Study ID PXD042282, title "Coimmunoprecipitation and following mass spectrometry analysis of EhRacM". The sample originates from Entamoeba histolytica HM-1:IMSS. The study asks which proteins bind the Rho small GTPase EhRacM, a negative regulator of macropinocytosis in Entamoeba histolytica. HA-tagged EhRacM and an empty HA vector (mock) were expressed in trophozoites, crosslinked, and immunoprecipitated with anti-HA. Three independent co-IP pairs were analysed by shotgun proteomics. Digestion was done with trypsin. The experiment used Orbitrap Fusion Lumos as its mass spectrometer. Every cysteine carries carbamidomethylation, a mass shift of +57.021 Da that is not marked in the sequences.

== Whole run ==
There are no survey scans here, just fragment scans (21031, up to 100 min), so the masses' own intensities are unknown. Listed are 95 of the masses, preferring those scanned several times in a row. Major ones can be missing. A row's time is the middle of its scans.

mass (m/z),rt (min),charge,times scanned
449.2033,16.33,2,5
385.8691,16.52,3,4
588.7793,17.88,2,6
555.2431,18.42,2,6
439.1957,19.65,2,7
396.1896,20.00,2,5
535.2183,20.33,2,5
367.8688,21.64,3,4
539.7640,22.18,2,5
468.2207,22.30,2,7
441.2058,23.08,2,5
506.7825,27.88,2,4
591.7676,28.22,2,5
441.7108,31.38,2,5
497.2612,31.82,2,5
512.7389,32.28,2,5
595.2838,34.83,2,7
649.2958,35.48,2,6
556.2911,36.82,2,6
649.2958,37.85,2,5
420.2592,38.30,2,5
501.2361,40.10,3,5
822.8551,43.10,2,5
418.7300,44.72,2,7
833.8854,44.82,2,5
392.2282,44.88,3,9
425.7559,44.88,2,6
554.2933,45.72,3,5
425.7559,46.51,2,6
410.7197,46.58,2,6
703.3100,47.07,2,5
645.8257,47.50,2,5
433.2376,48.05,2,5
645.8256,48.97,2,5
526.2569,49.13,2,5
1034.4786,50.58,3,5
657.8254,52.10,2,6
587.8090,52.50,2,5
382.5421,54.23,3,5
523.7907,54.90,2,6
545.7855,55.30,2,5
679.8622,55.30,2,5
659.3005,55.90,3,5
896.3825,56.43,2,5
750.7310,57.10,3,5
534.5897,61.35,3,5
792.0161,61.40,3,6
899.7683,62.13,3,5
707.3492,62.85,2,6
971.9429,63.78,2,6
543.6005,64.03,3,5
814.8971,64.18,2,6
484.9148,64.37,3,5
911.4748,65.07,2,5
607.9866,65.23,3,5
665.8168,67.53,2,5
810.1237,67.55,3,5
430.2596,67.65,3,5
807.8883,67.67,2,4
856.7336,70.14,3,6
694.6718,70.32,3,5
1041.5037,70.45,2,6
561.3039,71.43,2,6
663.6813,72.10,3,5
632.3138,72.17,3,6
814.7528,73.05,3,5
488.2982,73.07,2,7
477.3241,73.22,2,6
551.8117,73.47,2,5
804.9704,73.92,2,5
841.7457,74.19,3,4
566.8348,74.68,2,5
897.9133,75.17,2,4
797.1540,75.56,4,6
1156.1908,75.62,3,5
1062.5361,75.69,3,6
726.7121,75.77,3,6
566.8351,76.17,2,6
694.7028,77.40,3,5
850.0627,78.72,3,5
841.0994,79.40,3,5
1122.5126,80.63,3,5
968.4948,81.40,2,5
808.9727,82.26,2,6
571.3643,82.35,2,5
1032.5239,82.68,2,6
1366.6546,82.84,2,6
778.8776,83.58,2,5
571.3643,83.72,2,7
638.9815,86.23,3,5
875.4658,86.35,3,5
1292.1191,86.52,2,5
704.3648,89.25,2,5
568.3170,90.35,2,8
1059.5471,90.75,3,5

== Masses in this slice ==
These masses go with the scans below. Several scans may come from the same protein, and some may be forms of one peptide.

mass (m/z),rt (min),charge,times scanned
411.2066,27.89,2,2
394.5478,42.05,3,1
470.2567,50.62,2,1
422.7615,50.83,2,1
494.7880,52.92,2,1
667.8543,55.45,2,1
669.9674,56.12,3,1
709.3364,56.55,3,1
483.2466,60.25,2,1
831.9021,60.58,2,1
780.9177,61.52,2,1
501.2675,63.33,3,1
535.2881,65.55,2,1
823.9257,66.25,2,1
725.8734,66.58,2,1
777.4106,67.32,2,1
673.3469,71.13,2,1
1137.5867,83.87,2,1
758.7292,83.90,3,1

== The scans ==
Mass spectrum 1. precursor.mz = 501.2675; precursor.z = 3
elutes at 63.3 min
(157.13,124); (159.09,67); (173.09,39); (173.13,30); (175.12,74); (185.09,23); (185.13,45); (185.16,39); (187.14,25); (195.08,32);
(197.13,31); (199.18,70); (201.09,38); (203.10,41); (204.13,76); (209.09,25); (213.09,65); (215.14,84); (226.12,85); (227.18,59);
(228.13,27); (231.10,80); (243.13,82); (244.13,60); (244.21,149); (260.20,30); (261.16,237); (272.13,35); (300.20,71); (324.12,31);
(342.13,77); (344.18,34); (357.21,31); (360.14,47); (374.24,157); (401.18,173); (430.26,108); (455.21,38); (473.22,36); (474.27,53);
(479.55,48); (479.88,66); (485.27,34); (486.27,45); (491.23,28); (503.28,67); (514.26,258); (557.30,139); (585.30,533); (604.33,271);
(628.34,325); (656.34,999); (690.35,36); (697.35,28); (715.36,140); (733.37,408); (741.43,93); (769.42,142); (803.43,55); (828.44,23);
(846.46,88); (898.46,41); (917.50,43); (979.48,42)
Annotated peaks: 261.16 [y2 +NK], 374.24 [y3 +L], 503.28 [y4 +E], 604.33 [y5 +T], 733.37 [y6 +E], 846.46 [y7 +I], 917.50 [y8 +A], 272.13 [b2 +RD], 401.18 [b3 +E], 514.26 [b4 +L], 585.30 [b5 +A], 656.34 [b6 +A], 769.42 [b7 +I], 898.46 [b8 +E], 244.13 [y2-NH3], 357.21 [y3-NH3], 485.27 [y4-H2O], 715.36 [y6-H2O], 828.44 [y7-H2O], 486.27 [a4], 557.30 [a5], 628.34 [a6], 741.43 [a7], 157.13 [LA-CO internal], 185.13 [LA internal], 203.10 [ET-CO internal], 213.09 [ET-H2O internal], 215.14 [EL-CO internal], 228.13 [LN internal], 231.10 [ET internal], 243.13 [EL internal], 342.13 [ETE-H2O internal], 344.18 [IET internal], 360.14 [ETE internal], 473.22 [IETE internal]
Call: RDELAAIETELNK
Probability correct: 99%
Source protein: leucine--tRNA ligase (EHI_161970, C4M6P0)

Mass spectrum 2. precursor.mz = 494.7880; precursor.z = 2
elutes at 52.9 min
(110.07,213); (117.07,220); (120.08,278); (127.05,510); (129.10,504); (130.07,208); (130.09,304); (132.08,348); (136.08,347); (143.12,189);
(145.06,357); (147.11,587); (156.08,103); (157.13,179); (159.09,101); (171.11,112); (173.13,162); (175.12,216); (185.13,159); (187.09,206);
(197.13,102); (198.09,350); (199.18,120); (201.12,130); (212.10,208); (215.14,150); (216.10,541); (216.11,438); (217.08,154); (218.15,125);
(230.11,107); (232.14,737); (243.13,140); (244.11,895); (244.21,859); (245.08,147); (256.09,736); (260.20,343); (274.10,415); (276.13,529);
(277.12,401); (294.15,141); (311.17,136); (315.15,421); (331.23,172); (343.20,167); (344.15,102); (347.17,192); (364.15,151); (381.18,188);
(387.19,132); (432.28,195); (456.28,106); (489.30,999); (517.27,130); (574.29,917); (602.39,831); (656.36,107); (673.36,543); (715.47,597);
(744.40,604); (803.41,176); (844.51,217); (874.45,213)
Annotated peaks: 147.11 [y1 +K], 260.20 [y2 +L], 331.23 [y3 +A], 432.28 [y4 +T], 489.30 [y5 +G], 602.39 [y6 +L], 715.47 [y7 +L], 844.51 [y8 +E], 145.06 [b2 +GS], 274.10 [b3 +E], 387.19 [b4 +L], 129.10 [y1-H2O], 130.09 [y1-NH3], 127.05 [b2-H2O], 256.09 [b3-H2O], 117.07 [a2], 212.10 [GTA-H2O internal], 230.11 [GTA internal], 343.20 [LGTA internal]
Call: GSELLGTALK
Probability correct: 99%
Source protein: leucine--tRNA ligase (EHI_161970, C4M6P0)

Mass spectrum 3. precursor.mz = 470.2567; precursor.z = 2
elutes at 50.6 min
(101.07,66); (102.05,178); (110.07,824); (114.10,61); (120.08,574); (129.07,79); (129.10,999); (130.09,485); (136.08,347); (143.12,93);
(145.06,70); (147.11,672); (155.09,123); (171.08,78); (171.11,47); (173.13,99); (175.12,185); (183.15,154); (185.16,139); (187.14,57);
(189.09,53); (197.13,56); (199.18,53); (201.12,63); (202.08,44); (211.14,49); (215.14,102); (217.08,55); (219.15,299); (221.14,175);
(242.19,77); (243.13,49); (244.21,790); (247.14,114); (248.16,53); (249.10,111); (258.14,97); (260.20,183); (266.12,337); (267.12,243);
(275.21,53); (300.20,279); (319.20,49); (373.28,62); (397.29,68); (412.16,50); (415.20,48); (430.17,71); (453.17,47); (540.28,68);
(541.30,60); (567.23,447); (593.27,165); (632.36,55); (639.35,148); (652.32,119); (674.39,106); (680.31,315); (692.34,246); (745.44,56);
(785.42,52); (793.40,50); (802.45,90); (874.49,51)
Annotated peaks: 147.11 [y1 +K], 260.20 [y2 +L], 373.28 [y3 +I], 674.39 [y5 +WD], 802.45 [y6 +Q], 266.12 [b2 +HQ], 567.23 [b4 +WD], 680.31 [b5 +I], 793.40 [b6 +L], 129.10 [y1-H2O], 130.09 [y1-NH3], 242.19 [y2-H2O], 785.42 [y6-NH3], 249.10 [b2-NH3], 652.32 [a5], 415.20 [WDI internal], 430.17 [QWD internal], 101.07 [immonium Q], 110.07 [immonium H]
Call: HQWDILK
Probability correct: 99%
Source protein: leucine--tRNA ligase (EHI_161970, C4M6P0)

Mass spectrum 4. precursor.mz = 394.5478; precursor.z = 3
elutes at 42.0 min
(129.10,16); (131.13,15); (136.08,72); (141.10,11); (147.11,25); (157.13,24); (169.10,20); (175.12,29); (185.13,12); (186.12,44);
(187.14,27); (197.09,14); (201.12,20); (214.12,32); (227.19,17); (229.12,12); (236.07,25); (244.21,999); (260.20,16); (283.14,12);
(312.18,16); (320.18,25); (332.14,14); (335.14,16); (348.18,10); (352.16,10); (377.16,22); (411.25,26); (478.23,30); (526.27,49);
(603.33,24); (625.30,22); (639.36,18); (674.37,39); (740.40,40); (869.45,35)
Annotated peaks: 175.12 [y1 +R], 312.18 [y2 +H], 411.25 [y3 +V], 526.27 [y4 +D], 639.36 [y5 +L], 320.18 [y5²⁺], 740.40 [y6 +T], 869.45 [y7 +E], 214.12 [b2 +VN], 197.09 [b2-NH3], 186.12 [a2]
Call: VNVETLDVHR
Probability correct: 99%
Source protein: leucine--tRNA ligase (EHI_161970, C4M6P0)

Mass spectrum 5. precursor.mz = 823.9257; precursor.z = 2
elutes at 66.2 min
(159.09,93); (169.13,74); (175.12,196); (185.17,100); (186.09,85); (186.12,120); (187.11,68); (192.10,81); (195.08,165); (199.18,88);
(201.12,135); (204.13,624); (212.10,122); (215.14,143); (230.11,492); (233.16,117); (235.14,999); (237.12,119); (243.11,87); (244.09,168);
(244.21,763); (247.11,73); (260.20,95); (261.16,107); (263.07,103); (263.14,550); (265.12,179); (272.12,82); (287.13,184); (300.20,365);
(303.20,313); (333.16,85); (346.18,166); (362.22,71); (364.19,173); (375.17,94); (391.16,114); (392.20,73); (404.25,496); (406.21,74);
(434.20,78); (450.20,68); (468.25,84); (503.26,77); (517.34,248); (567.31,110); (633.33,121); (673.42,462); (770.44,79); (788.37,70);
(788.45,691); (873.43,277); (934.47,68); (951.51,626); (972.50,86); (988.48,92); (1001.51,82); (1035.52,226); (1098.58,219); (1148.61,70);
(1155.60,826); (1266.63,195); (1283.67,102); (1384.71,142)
Annotated peaks: 204.13 [y2 +GK], 303.20 [y3 +V], 404.25 [y4 +T], 517.34 [y5 +L], 673.42 [y7 +GV], 788.45 [y8 +N[+0.9840]], 951.51 [y9 +Y], 1098.58 [y10 +F], 1155.60 [y11 +G], 1283.67 [y12 +Q], 1384.71 [y13 +T], 263.14 [b2 +VY], 364.19 [b3 +T], 186.12 [y2-H2O], 187.11 [y2-NH3], 770.44 [y8-H2O], 1266.63 [y12-NH3], 633.33 [y12-H2O²⁺], 346.18 [b3-H2O], 235.14 [a2], 186.09 [QG internal], 201.12 [TV internal], 212.10 [TQ-H2O internal], 215.14 [LT internal], 230.11 [TQ internal], 237.12 [YT-CO internal], 247.11 [YT-H2O internal], 265.12 [YT internal], 272.12 [N[+0.9840]GV internal], 287.13 [TQG internal], 333.16 [QGF internal], 434.20 [TQGF internal], 450.20 [YTQG internal]
Call: VYTQGFYN[+0.9840]GVLTVGK
Probability correct: 99%
Source protein: leucine--tRNA ligase (EHI_161970, C4M6P0)

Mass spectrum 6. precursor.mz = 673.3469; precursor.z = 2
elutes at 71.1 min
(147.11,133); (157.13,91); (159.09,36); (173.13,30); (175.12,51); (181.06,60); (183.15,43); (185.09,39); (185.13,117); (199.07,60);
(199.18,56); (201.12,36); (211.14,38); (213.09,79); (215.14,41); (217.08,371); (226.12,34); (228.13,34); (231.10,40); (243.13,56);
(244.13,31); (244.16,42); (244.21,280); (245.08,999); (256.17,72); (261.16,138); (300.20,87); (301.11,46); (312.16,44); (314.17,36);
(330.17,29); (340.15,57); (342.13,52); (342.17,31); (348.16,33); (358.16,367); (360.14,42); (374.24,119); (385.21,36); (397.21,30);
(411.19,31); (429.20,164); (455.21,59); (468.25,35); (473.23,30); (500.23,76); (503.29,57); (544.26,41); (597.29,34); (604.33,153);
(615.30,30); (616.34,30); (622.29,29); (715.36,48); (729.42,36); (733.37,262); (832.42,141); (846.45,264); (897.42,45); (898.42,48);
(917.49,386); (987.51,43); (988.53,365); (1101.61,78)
Relative to scan 1, the neutral mass is about 156.10 Da lighter. Shared peaks include that scan's y2, y3, y4, y5, y6, y7 and y8. Moved by the same mass: that scan's b3 to 245.08 (b2 here), b4 to 358.16 (b3 here), b5 to 429.20 (b4 here), b6 to 500.23 (b5 here).
Annotated peaks: 147.11 [y1 +K], 261.16 [y2 +N], 374.24 [y3 +L], 503.29 [y4 +E], 604.33 [y5 +T], 733.37 [y6 +E], 846.45 [y7 +I], 917.49 [y8 +A], 988.53 [y9 +A], 1101.61 [y10 +L], 245.08 [b2 +DE], 358.16 [b3 +L], 429.20 [b4 +A], 500.23 [b5 +A], 244.13 [y2-NH3], 715.36 [y6-H2O], 340.15 [b3-H2O], 411.19 [b4-H2O], 217.08 [a2], 330.17 [a3], 157.13 [LA-CO internal], 185.13 [LA internal], 213.09 [ET-H2O internal], 215.14 [EL-CO internal], 228.13 [LN internal], 231.10 [ET internal], 243.13 [EL internal], 256.17 [LAA internal], 314.17 [ELA internal], 342.13 [ETE-H2O internal], 360.14 [ETE internal], 385.21 [ELAA internal], 473.23 [IETE internal]
Call: DELAAIETELNK
Probability correct: 99%
Source protein: leucine--tRNA ligase (EHI_161970, C4M6P0)

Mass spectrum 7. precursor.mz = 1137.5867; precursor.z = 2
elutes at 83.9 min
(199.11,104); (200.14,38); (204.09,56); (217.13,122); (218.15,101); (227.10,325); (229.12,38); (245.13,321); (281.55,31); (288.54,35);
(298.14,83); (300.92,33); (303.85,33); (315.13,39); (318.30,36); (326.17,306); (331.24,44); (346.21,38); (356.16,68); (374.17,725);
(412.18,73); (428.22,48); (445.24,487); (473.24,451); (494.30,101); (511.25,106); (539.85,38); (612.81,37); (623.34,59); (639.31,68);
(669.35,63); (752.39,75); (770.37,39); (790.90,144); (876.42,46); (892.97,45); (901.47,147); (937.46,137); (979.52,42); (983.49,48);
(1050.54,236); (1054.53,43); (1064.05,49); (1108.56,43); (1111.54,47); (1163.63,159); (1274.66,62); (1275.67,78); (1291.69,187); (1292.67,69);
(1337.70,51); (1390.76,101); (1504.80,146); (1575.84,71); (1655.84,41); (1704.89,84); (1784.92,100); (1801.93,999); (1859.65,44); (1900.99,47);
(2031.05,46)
Annotated peaks: 218.15 [y2 +AK], 331.24 [y3 +L], 494.30 [y4 +Y], 623.34 [y5 +E], 937.46 [y8 +NEA], 1050.54 [y9 +L], 1163.63 [y10 +I], 1291.69 [y11 +Q], 1390.76 [y12 +V], 1504.80 [y13 +N], 1575.84 [y14 +A], 1704.89 [y15 +E], 1801.93 [y16 +P], 901.47 [y16²⁺], 1900.99 [y17 +V], 1064.05 [y19²⁺ +PE], 245.13 [b2 +FP], 374.17 [b3 +E], 473.24 [b4 +V], 770.37 [b7 +PEA], 983.49 [b9 +NV], 1111.54 [b10 +Q], 1337.70 [b12 +IL], 200.14 [y2-H2O], 1274.66 [y11-NH3], 1784.92 [y16-NH3], 356.16 [b3-H2O], 217.13 [a2], 445.24 [a4], 199.11 [PE-CO internal], 227.10 [PE internal], 229.12 [EV internal], 298.14 [PEA internal], 315.13 [EAN internal], 326.17 [PEV internal], 412.18 [PEAN internal], 428.22 [LNEA internal], 511.25 [PEANV internal], 639.31 [PEANVQ internal], 1275.67 [y11-NH3 isotope]
Call: FPEVPEANVQILNEAEYLAK
Probability correct: 99%
Source protein: leucine--tRNA ligase (EHI_161970, C4M6P0)

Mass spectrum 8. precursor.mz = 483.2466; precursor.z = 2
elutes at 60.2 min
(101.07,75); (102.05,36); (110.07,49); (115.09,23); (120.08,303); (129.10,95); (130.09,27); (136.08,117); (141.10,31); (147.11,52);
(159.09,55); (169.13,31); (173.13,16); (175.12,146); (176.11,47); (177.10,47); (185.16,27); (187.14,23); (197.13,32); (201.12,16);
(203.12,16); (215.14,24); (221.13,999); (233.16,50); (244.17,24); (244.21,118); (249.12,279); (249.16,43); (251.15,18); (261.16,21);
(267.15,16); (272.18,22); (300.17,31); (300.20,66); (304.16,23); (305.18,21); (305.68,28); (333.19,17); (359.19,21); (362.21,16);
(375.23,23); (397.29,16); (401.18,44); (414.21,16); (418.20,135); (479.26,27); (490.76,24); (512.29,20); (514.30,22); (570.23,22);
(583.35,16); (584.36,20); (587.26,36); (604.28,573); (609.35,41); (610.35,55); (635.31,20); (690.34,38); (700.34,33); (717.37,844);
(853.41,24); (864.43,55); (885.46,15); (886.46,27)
Annotated peaks: 175.12 [y1 +R], 304.16 [y2 +E], 418.20 [y3 +N], 604.28 [y4 +W], 717.37 [y5 +L], 359.19 [y5²⁺], 864.43 [y6 +F], 249.12 [b2 +TF], 362.21 [b3 +L], 401.18 [y3-NH3], 587.26 [y4-NH3], 700.34 [y5-NH3], 221.13 [a2], 233.16 [FL-CO internal], 261.16 [FL internal], 272.18 [LW-CO internal], 300.17 [LW internal], 414.21 [LWN internal], 102.05 [immonium E], 120.08 [immonium F], 159.09 [immonium W]
Call: TFLWNER
Probability correct: 99%
Source protein: leucine--tRNA ligase (EHI_161970, C4M6P0)

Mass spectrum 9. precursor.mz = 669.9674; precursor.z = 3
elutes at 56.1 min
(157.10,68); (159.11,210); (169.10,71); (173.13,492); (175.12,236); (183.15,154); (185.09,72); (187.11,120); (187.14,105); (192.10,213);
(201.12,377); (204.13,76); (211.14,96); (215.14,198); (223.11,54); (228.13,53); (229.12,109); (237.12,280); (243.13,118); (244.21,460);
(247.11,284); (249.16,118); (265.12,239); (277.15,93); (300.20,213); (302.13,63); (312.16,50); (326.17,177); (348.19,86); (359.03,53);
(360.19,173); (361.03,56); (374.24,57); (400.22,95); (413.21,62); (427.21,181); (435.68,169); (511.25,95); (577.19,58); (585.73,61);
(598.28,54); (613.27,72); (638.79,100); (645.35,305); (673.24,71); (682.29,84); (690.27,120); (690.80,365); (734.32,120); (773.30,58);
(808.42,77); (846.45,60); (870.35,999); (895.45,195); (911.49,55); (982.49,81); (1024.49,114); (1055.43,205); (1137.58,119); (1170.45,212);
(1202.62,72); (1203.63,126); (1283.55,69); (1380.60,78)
Annotated peaks: 175.12 [y1 +R], 427.21 [y3 +HD], 613.27 [y5 +AD], 773.30 [y6 +C], 870.35 [y7 +P], 435.68 [y7²⁺], 1055.43 [y9 +GQ], 1170.45 [y10 +D], 585.73 [y10²⁺], 1283.55 [y11 +L], 1380.60 [y12 +P], 690.80 [y12²⁺], 734.32 [y13²⁺ +S], 265.12 [b2 +YT], 682.29 [y12-NH3²⁺], 247.11 [b2-H2O], 360.19 [b3-H2O], 237.12 [a2], 326.17 [PLD internal], 413.21 [SPLD internal], 511.25 [PLDGQ internal]
Call: YTIYSPLDGQPCADHDR
Probability correct: 99%
Source protein: leucine--tRNA ligase (EHI_161970, C4M6P0)
Probably mixed in: SILESYPSISNK/2 at m/z 669.35, with 201.12 [b2], 348.19 [y3], 645.35 [y6], 808.42 [y7], 895.45 [y8], 1024.49 [y9], 1137.58 [y10]

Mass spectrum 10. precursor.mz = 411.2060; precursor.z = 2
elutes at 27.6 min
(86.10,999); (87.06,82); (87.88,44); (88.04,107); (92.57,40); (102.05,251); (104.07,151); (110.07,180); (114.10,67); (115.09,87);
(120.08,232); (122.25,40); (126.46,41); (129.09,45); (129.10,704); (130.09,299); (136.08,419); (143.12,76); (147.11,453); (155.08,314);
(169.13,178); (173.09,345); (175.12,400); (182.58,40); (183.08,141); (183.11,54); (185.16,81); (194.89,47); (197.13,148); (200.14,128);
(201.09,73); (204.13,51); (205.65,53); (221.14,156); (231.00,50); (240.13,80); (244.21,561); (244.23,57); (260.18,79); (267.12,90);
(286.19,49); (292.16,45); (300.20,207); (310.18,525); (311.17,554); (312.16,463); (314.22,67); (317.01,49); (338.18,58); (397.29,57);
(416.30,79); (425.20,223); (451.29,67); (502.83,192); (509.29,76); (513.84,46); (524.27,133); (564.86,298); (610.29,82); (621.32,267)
Annotated peaks: 147.11 [y1 +K], 310.18 [y2 +Y], 425.20 [y3 +D], 524.27 [y4 +V], 621.32 [y5 +P], 311.17 [y5²⁺], 201.09 [b2 +EA], 129.10 [y1-H2O], 130.09 [y1-NH3], 292.16 [y2-H2O], 183.08 [b2-H2O], 102.05 [a1], 173.09 [a2], 312.16 [PVD internal], 88.04 [immonium D], 136.08 [immonium Y]
Call: EAPVDYK
Probability correct: 99%
Source protein: leucine--tRNA ligase (EHI_161970, C4M6P0)

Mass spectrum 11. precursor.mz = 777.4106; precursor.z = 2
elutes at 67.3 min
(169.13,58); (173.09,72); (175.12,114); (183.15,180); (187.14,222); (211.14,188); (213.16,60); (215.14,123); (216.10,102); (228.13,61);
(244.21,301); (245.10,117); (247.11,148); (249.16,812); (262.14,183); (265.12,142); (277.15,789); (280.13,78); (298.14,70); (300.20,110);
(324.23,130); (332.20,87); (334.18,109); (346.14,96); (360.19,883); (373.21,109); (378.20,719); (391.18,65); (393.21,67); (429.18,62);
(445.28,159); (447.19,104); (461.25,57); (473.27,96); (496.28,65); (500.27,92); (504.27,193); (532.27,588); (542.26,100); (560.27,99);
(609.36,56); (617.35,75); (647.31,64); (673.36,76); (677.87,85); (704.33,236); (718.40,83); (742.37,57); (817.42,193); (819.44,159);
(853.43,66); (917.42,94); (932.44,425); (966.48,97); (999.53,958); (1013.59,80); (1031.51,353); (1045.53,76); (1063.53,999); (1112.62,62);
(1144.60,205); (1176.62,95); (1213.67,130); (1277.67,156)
Annotated peaks: 262.14 [y2 +DK], 391.18 [y3 +E], 504.27 [y4 +L], 617.35 [y5 +I], 718.40 [y6 +T], 819.44 [y7 +T], 966.48 [y8 +M[+15.9949]], 1063.53 [y9 +P], 532.27 [y9²⁺], 1176.62 [y10 +L], 1277.67 [y11 +T], 277.15 [b2 +IY], 378.20 [b3 +T], 999.53 [y9-CH4SO], 1045.53 [y9-H2O], 500.27 [y9-CH4SO²⁺], 1112.62 [y10-CH4SO], 1213.67 [y11-CH4SO], 360.19 [b3-H2O], 473.27 [b4-H2O], 249.16 [a2], 183.15 [LP-CO internal], 187.14 [TL-CO internal], 211.14 [LP internal], 215.14 [TL internal], 245.10 [PM[+15.9949] internal], 247.11 [YT-H2O internal], 265.12 [YT internal], 346.14 [PM[+15.9949]T internal], 447.19 [PM[+15.9949]TT internal], 560.27 [PM[+15.9949]TTI internal], 673.36 [PM[+15.9949]TTIL internal]
Call: IYTLPM[+15.9949]TTILEDK
Probability correct: 99%
Source protein: leucine--tRNA ligase (EHI_161970, C4M6P0)
Probably mixed in: EAPLLVDLGGEGTQR/2 at m/z 777.91, with 175.12 [y1], 298.14 [b3], 461.25 [y4], 647.31 [y6], 704.33 [y7], 817.42 [y8], 932.44 [y9], 1031.51 [y10], 1144.60 [y11]

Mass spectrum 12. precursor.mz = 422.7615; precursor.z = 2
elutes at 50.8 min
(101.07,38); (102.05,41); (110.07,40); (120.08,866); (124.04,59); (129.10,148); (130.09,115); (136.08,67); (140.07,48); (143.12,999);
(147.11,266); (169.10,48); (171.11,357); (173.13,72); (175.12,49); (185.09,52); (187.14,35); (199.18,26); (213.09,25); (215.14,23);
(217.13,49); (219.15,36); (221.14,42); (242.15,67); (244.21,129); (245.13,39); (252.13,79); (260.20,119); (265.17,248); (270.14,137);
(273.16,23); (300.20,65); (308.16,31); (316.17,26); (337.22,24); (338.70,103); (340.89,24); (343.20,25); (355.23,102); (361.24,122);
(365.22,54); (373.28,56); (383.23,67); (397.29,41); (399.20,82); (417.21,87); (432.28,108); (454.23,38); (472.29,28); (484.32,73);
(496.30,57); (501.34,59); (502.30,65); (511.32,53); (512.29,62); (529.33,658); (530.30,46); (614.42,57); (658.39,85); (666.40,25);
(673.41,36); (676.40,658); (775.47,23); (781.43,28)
Annotated peaks: 147.11 [y1 +K], 260.20 [y2 +I], 373.28 [y3 +L], 501.34 [y4 +Q], 614.42 [y5 +L], 129.10 [y1-H2O], 130.09 [y1-NH3], 484.32 [y4-NH3], 213.09 [b2-H2O], 454.23 [b4-H2O], 102.05 [a1], 101.07 [immonium Q]
Call: ETLQLIK
Probability correct: 90%
Source protein: leucine--tRNA ligase (EHI_161970, C4M6P0)
Probably mixed in: AVFPATIK/2 at m/z 423.76, with 171.11 [b2], 361.24 [y3], 432.28 [y4], 529.33 [y5], 676.40 [y6], 775.47 [y7]

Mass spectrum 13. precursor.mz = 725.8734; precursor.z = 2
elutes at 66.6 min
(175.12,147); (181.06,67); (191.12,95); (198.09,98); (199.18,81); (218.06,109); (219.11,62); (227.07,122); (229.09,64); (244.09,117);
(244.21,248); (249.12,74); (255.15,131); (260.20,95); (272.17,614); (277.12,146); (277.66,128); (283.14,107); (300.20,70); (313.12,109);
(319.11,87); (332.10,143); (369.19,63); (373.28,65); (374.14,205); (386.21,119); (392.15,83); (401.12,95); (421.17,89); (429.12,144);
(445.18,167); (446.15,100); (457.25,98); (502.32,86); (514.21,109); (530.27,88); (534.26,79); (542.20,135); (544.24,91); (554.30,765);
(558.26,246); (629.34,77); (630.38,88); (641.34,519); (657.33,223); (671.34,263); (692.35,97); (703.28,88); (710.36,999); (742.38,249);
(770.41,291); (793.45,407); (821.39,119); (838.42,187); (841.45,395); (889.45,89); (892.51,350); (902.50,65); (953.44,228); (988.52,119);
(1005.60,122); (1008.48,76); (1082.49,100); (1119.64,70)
Annotated peaks: 260.20 [y2 +LK], 373.28 [y3 +L], 502.32 [y4 +E], 630.38 [y5 +Q], 793.45 [y6 +Y], 892.51 [y7 +V], 1005.60 [y8 +L], 1119.64 [y9 +N], 218.06 [b2 +CG], 332.10 [b3 +N], 446.15 [b4 +N], 429.12 [b4-NH3], 542.20 [b5-NH3]
Call: CGNNLVYQELLK
Probability correct: 99%
Source protein: leucine--tRNA ligase (EHI_161970, C4M6P0)

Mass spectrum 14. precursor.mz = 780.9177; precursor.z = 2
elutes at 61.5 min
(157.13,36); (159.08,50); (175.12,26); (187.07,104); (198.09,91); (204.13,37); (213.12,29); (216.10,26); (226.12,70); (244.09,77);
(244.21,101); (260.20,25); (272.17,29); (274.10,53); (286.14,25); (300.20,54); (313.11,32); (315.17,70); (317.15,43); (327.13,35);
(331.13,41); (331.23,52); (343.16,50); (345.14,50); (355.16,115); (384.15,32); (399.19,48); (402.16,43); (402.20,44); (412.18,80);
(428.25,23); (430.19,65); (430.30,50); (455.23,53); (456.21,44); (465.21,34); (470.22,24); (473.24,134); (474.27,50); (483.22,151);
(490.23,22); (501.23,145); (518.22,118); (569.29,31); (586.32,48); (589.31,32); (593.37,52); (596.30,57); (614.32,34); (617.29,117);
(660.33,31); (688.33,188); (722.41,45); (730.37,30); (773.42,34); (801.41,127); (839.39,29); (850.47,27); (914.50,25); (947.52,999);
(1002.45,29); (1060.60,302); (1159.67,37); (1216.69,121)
Annotated peaks: 260.20 [y2 +IK], 331.23 [y3 +A], 430.30 [y4 +V], 593.37 [y5 +Y], 722.41 [y6 +E], 850.47 [y7 +Q], 947.52 [y8 +P], 474.27 [y8²⁺], 1060.60 [y9 +I], 1159.67 [y10 +V], 1216.69 [y11 +G], 159.08 [b2 +AS], 216.10 [b3 +G], 345.14 [b4 +E], 402.16 [b5 +G], 501.23 [b6 +V], 614.32 [b7 +I], 198.09 [b3-H2O], 327.13 [b4-H2O], 384.15 [b5-H2O], 483.22 [b6-H2O], 596.30 [b7-H2O], 317.15 [a4], 473.24 [a6], 586.32 [a7], 187.07 [GE internal], 226.12 [PQ internal], 244.09 [GEG internal], 274.10 [SGE internal], 286.14 [EGV internal], 331.13 [SGEG internal], 343.16 [GEGV internal], 355.16 [PQE internal], 518.22 [PQEY internal], 617.29 [PQEYV internal], 688.33 [PQEYVA internal]
Call: ASGEGVIPQEYVAIK
Probability correct: 99%
Source protein: leucine--tRNA ligase (EHI_161970, C4M6P0)

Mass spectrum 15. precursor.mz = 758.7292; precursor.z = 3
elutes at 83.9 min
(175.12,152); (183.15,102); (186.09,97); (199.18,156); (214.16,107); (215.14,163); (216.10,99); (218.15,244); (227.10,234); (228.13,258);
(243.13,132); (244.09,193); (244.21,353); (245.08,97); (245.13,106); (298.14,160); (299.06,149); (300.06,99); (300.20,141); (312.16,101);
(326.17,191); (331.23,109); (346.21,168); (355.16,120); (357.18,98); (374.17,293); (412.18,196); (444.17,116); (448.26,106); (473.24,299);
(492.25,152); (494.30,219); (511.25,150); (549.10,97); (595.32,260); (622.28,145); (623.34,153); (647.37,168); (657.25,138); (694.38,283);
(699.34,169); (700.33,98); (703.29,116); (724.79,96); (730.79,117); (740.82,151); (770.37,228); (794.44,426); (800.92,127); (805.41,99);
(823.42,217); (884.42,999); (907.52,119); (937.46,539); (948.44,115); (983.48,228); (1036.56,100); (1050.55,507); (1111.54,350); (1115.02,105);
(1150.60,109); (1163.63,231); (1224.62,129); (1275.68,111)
Same neutral mass as scan 7, at another charge and at about the same time. Shared peaks include scan 7's b10, y2, y3, y4, y5, y8, y9 and y10.
Annotated peaks: 218.15 [y2 +AK], 331.23 [y3 +L], 494.30 [y4 +Y], 623.34 [y5 +E], 694.38 [y6 +A], 823.42 [y7 +E], 937.46 [y8 +N], 1050.55 [y9 +L], 1163.63 [y10 +I], 245.13 [b2 +FP], 374.17 [b3 +E], 473.24 [b4 +V], 699.34 [b6 +PE], 770.37 [b7 +A], 884.42 [b8 +N], 983.48 [b9 +V], 1111.54 [b10 +Q], 1224.62 [b11 +I], 805.41 [y7-H2O], 186.09 [AN internal], 216.10 [NE-CO internal], 227.10 [PE internal], 228.13 [VQ internal], 244.09 [NE internal], 298.14 [PEA internal], 326.17 [PEV internal], 357.18 [LNE internal], 412.18 [PEAN internal], 444.17 [NEAE internal], 511.25 [PEANV internal]
Call: FPEVPEANVQILNEAEYLAK
Probability correct: 98%
Source protein: leucine--tRNA ligase (EHI_161970, C4M6P0)
Probably mixed in: NDENPSPEQLNEIFSTIAAGK/3 at m/z 758.70, with 346.21 [y4], 647.37 [y7], 657.25 [b6], 794.44 [y8], 907.52 [y9], 1036.56 [y10], 1150.60 [y11]

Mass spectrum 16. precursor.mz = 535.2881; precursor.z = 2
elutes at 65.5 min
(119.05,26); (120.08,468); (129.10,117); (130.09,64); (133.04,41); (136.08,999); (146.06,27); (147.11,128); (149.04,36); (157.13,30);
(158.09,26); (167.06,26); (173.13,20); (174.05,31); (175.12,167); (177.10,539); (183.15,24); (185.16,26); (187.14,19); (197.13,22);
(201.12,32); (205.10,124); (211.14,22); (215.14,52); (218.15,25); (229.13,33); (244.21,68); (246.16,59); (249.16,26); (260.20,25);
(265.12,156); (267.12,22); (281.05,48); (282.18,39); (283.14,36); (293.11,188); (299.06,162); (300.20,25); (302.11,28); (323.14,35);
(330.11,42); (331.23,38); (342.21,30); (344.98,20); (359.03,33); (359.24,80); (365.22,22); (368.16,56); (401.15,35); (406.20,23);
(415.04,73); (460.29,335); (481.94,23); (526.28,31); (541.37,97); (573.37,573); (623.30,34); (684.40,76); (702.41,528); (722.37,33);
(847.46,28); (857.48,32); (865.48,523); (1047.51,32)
Annotated peaks: 175.12 [y1 +R], 246.16 [y2 +A], 359.24 [y3 +L], 460.29 [y4 +T], 573.37 [y5 +L], 702.41 [y6 +E], 865.48 [y7 +Y], 205.10 [b2 +GF], 368.16 [b3 +Y], 158.09 [y1-NH3], 229.13 [y2-NH3], 342.21 [y3-NH3], 684.40 [y6-H2O], 847.46 [y7-H2O], 177.10 [a2], 526.28 [precursor-H2O²⁺], 187.14 [LT-CO internal], 197.13 [LT-H2O internal], 215.14 [LT internal], 265.12 [YE-CO internal], 293.11 [YE internal], 406.20 [YEL internal], 120.08 [immonium F], 136.08 [immonium Y]
Call: GFYELTLAR
Probability correct: 99%
Source protein: leucine--tRNA ligase (EHI_161970, C4M6P0)

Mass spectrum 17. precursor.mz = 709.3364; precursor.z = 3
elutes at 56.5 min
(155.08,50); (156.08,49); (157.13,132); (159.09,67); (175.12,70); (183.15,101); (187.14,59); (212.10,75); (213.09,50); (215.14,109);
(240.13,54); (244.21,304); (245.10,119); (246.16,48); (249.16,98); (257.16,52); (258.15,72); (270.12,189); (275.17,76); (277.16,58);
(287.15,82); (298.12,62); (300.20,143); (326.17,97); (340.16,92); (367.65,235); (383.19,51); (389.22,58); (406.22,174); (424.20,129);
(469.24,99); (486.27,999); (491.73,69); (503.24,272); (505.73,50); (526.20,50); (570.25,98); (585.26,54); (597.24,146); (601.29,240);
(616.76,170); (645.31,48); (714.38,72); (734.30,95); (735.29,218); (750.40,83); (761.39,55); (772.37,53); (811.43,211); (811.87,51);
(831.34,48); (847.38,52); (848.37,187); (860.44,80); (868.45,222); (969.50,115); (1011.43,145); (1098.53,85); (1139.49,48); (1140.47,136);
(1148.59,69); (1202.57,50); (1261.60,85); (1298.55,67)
Annotated peaks: 275.17 [y2 +QK], 389.22 [y3 +N], 486.27 [y4 +P], 601.29 [y5 +D], 714.38 [y6 +I], 811.43 [y7 +P], 406.22 [y7²⁺], 868.45 [y8 +G], 969.50 [y9 +T], 1098.53 [y10 +E], 1261.60 [y11 +Y], 257.16 [y2-H2O], 258.15 [y2-NH3], 469.24 [y4-NH3], 298.12 [b2-NH3], 526.20 [b4-H2O], 597.24 [b5-H2O], 734.30 [b6-H2O], 735.29 [b6-NH3], 367.65 [b6-H2O²⁺], 847.38 [b7-H2O], 848.37 [b7-NH3], 424.20 [b7-H2O²⁺], 1011.43 [b8-NH3], 505.73 [b8-H2O²⁺], 1139.49 [b9-H2O], 1140.47 [b9-NH3], 570.25 [b9-H2O²⁺], 1298.55 [b11-NH3], 811.87 [b14-H2O²⁺], 287.15 [a2], 155.08 [GP internal], 212.10 [PN internal], 213.09 [DP internal], 249.16 [LY-CO internal], 277.16 [LY internal], 326.17 [PID internal], 340.16 [PNQ internal], 383.19 [GPID internal], 159.09 [immonium W]
Call: QWNDAHLYETGPIDPNQK
Probability correct: 99%
Source protein: leucine--tRNA ligase (EHI_161970, C4M6P0)

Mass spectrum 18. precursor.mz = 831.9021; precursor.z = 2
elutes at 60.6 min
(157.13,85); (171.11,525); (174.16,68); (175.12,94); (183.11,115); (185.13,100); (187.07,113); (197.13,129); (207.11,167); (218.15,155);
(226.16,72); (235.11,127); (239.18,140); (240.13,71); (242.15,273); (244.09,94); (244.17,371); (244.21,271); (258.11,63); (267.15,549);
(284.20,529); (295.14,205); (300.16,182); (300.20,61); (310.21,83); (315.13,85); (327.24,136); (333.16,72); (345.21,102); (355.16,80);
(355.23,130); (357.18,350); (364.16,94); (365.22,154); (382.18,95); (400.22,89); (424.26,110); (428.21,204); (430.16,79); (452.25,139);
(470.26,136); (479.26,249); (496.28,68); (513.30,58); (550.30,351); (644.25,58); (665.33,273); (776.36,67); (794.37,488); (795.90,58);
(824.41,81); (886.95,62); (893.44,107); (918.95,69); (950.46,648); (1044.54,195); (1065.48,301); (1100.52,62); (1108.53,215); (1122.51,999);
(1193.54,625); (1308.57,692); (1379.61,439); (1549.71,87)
Annotated peaks: 218.15 [y2 +AK], 365.22 [y3 +F], 479.26 [y4 +N], 550.30 [y5 +A], 665.33 [y6 +D], 794.37 [y7 +E], 893.44 [y8 +V], 950.46 [y9 +G], 1065.48 [y10 +D], 1122.51 [y11 +G], 1193.54 [y12 +A], 1308.57 [y13 +D], 1379.61 [y14 +A], 1549.71 [y16 +GL], 171.11 [b2 +IG], 284.20 [b3 +L], 355.23 [b4 +A], 470.26 [b5 +D], 776.36 [y7-H2O], 452.25 [b5-H2O], 327.24 [a4], 157.13 [LA-CO internal], 185.13 [LA internal], 187.07 [AD internal], 242.15 [GLA internal], 244.09 [DAG internal], 258.11 [ADA internal], 300.16 [LAD internal], 315.13 [ADAG internal], 333.16 [ANF internal], 357.18 [GLAD internal], 430.16 [EDAN internal]
Call: IGLADAGDGVEDANFAK
Probability correct: 99%
Source protein: leucine--tRNA ligase (EHI_161970, C4M6P0)

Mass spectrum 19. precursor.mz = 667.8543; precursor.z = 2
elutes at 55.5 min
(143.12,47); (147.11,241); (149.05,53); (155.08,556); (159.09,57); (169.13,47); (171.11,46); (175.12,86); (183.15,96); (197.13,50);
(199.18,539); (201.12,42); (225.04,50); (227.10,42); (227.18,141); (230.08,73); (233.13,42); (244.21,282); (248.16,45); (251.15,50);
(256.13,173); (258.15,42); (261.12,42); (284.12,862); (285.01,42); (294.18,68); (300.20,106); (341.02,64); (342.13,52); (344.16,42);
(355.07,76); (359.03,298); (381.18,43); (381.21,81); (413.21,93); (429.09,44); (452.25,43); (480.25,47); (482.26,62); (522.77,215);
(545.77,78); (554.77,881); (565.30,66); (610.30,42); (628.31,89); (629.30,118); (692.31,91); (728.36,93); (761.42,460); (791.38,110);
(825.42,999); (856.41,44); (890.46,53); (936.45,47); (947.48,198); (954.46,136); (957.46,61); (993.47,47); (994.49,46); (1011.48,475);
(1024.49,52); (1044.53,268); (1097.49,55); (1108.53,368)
Annotated peaks: 147.11 [y1 +K], 294.18 [y2 +F], 381.21 [y3 +S], 482.26 [y4 +T], 629.30 [y5 +M[+15.9949]], 728.36 [y6 +V], 825.42 [y7 +P], 413.21 [y7²⁺], 954.46 [y8 +E], 1011.48 [y9 +G], 1108.53 [y10 +P], 554.77 [y10²⁺], 227.18 [b2 +LI], 565.30 [y5-CH4SO], 761.42 [y7-CH4SO], 890.46 [y8-CH4SO], 936.45 [y8-H2O], 947.48 [y9-CH4SO], 993.47 [y9-H2O], 1044.53 [y10-CH4SO], 522.77 [y10-CH4SO²⁺], 545.77 [y10-H2O²⁺], 199.18 [a2], 155.08 [PG internal], 169.13 [PV-CO internal], 197.13 [PV internal], 227.10 [EP internal], 284.12 [PGE internal], 344.16 [PVM[+15.9949] internal], 381.18 [PGEP internal], 480.25 [PGEPV internal]
Call: LIPGEPVM[+15.9949]TSFK
Probability correct: 99%
Source protein: leucine--tRNA ligase (EHI_161970, C4M6P0)

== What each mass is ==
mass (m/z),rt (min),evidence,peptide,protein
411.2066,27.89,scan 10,EAPVDYK,leucine--tRNA ligase (C4M6P0)
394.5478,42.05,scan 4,VNVETLDVHR,leucine--tRNA ligase (C4M6P0)
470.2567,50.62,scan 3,HQWDILK,leucine--tRNA ligase (C4M6P0)
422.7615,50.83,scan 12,ETLQLIK,leucine--tRNA ligase (C4M6P0)
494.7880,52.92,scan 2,GSELLGTALK,leucine--tRNA ligase (C4M6P0)
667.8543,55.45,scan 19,LIPGEPVM[+15.9949]TSFK,leucine--tRNA ligase (C4M6P0)
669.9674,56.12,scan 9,YTIYSPLDGQPCADHDR,leucine--tRNA ligase (C4M6P0)
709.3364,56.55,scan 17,QWNDAHLYETGPIDPNQK,leucine--tRNA ligase (C4M6P0)
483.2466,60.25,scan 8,TFLWNER,leucine--tRNA ligase (C4M6P0)
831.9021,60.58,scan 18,IGLADAGDGVEDANFAK,leucine--tRNA ligase (C4M6P0)
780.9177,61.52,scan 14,ASGEGVIPQEYVAIK,leucine--tRNA ligase (C4M6P0)
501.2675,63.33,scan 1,RDELAAIETELNK,leucine--tRNA ligase (C4M6P0)
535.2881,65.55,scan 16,GFYELTLAR,leucine--tRNA ligase (C4M6P0)
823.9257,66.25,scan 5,VYTQGFYN[+0.9840]GVLTVGK,leucine--tRNA ligase (C4M6P0)
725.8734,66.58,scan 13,CGNNLVYQELLK,leucine--tRNA ligase (C4M6P0)
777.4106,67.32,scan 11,IYTLPM[+15.9949]TTILEDK,leucine--tRNA ligase (C4M6P0)
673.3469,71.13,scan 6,DELAAIETELNK,leucine--tRNA ligase (C4M6P0)
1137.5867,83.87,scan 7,FPEVPEANVQILNEAEYLAK,leucine--tRNA ligase (C4M6P0)
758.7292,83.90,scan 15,FPEVPEANVQILNEAEYLAK,leucine--tRNA ligase (C4M6P0)

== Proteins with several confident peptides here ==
- Scans 1, 2, 3, 4, 5, 6, 7, 8, 9, 10, 11, 12, 13, 14, 15, 16, 17, 18 and 19: 18 peptides of leucine--tRNA ligase (EHI_161970, C4M6P0). These scans cover residues 20-50, 137-146, 159-165, 240-271, 335-353, 362-371, 380-392, 475-489, 746-762, 781-787, 831-839, 889-915 and 1061-1072 of its 1072 residues.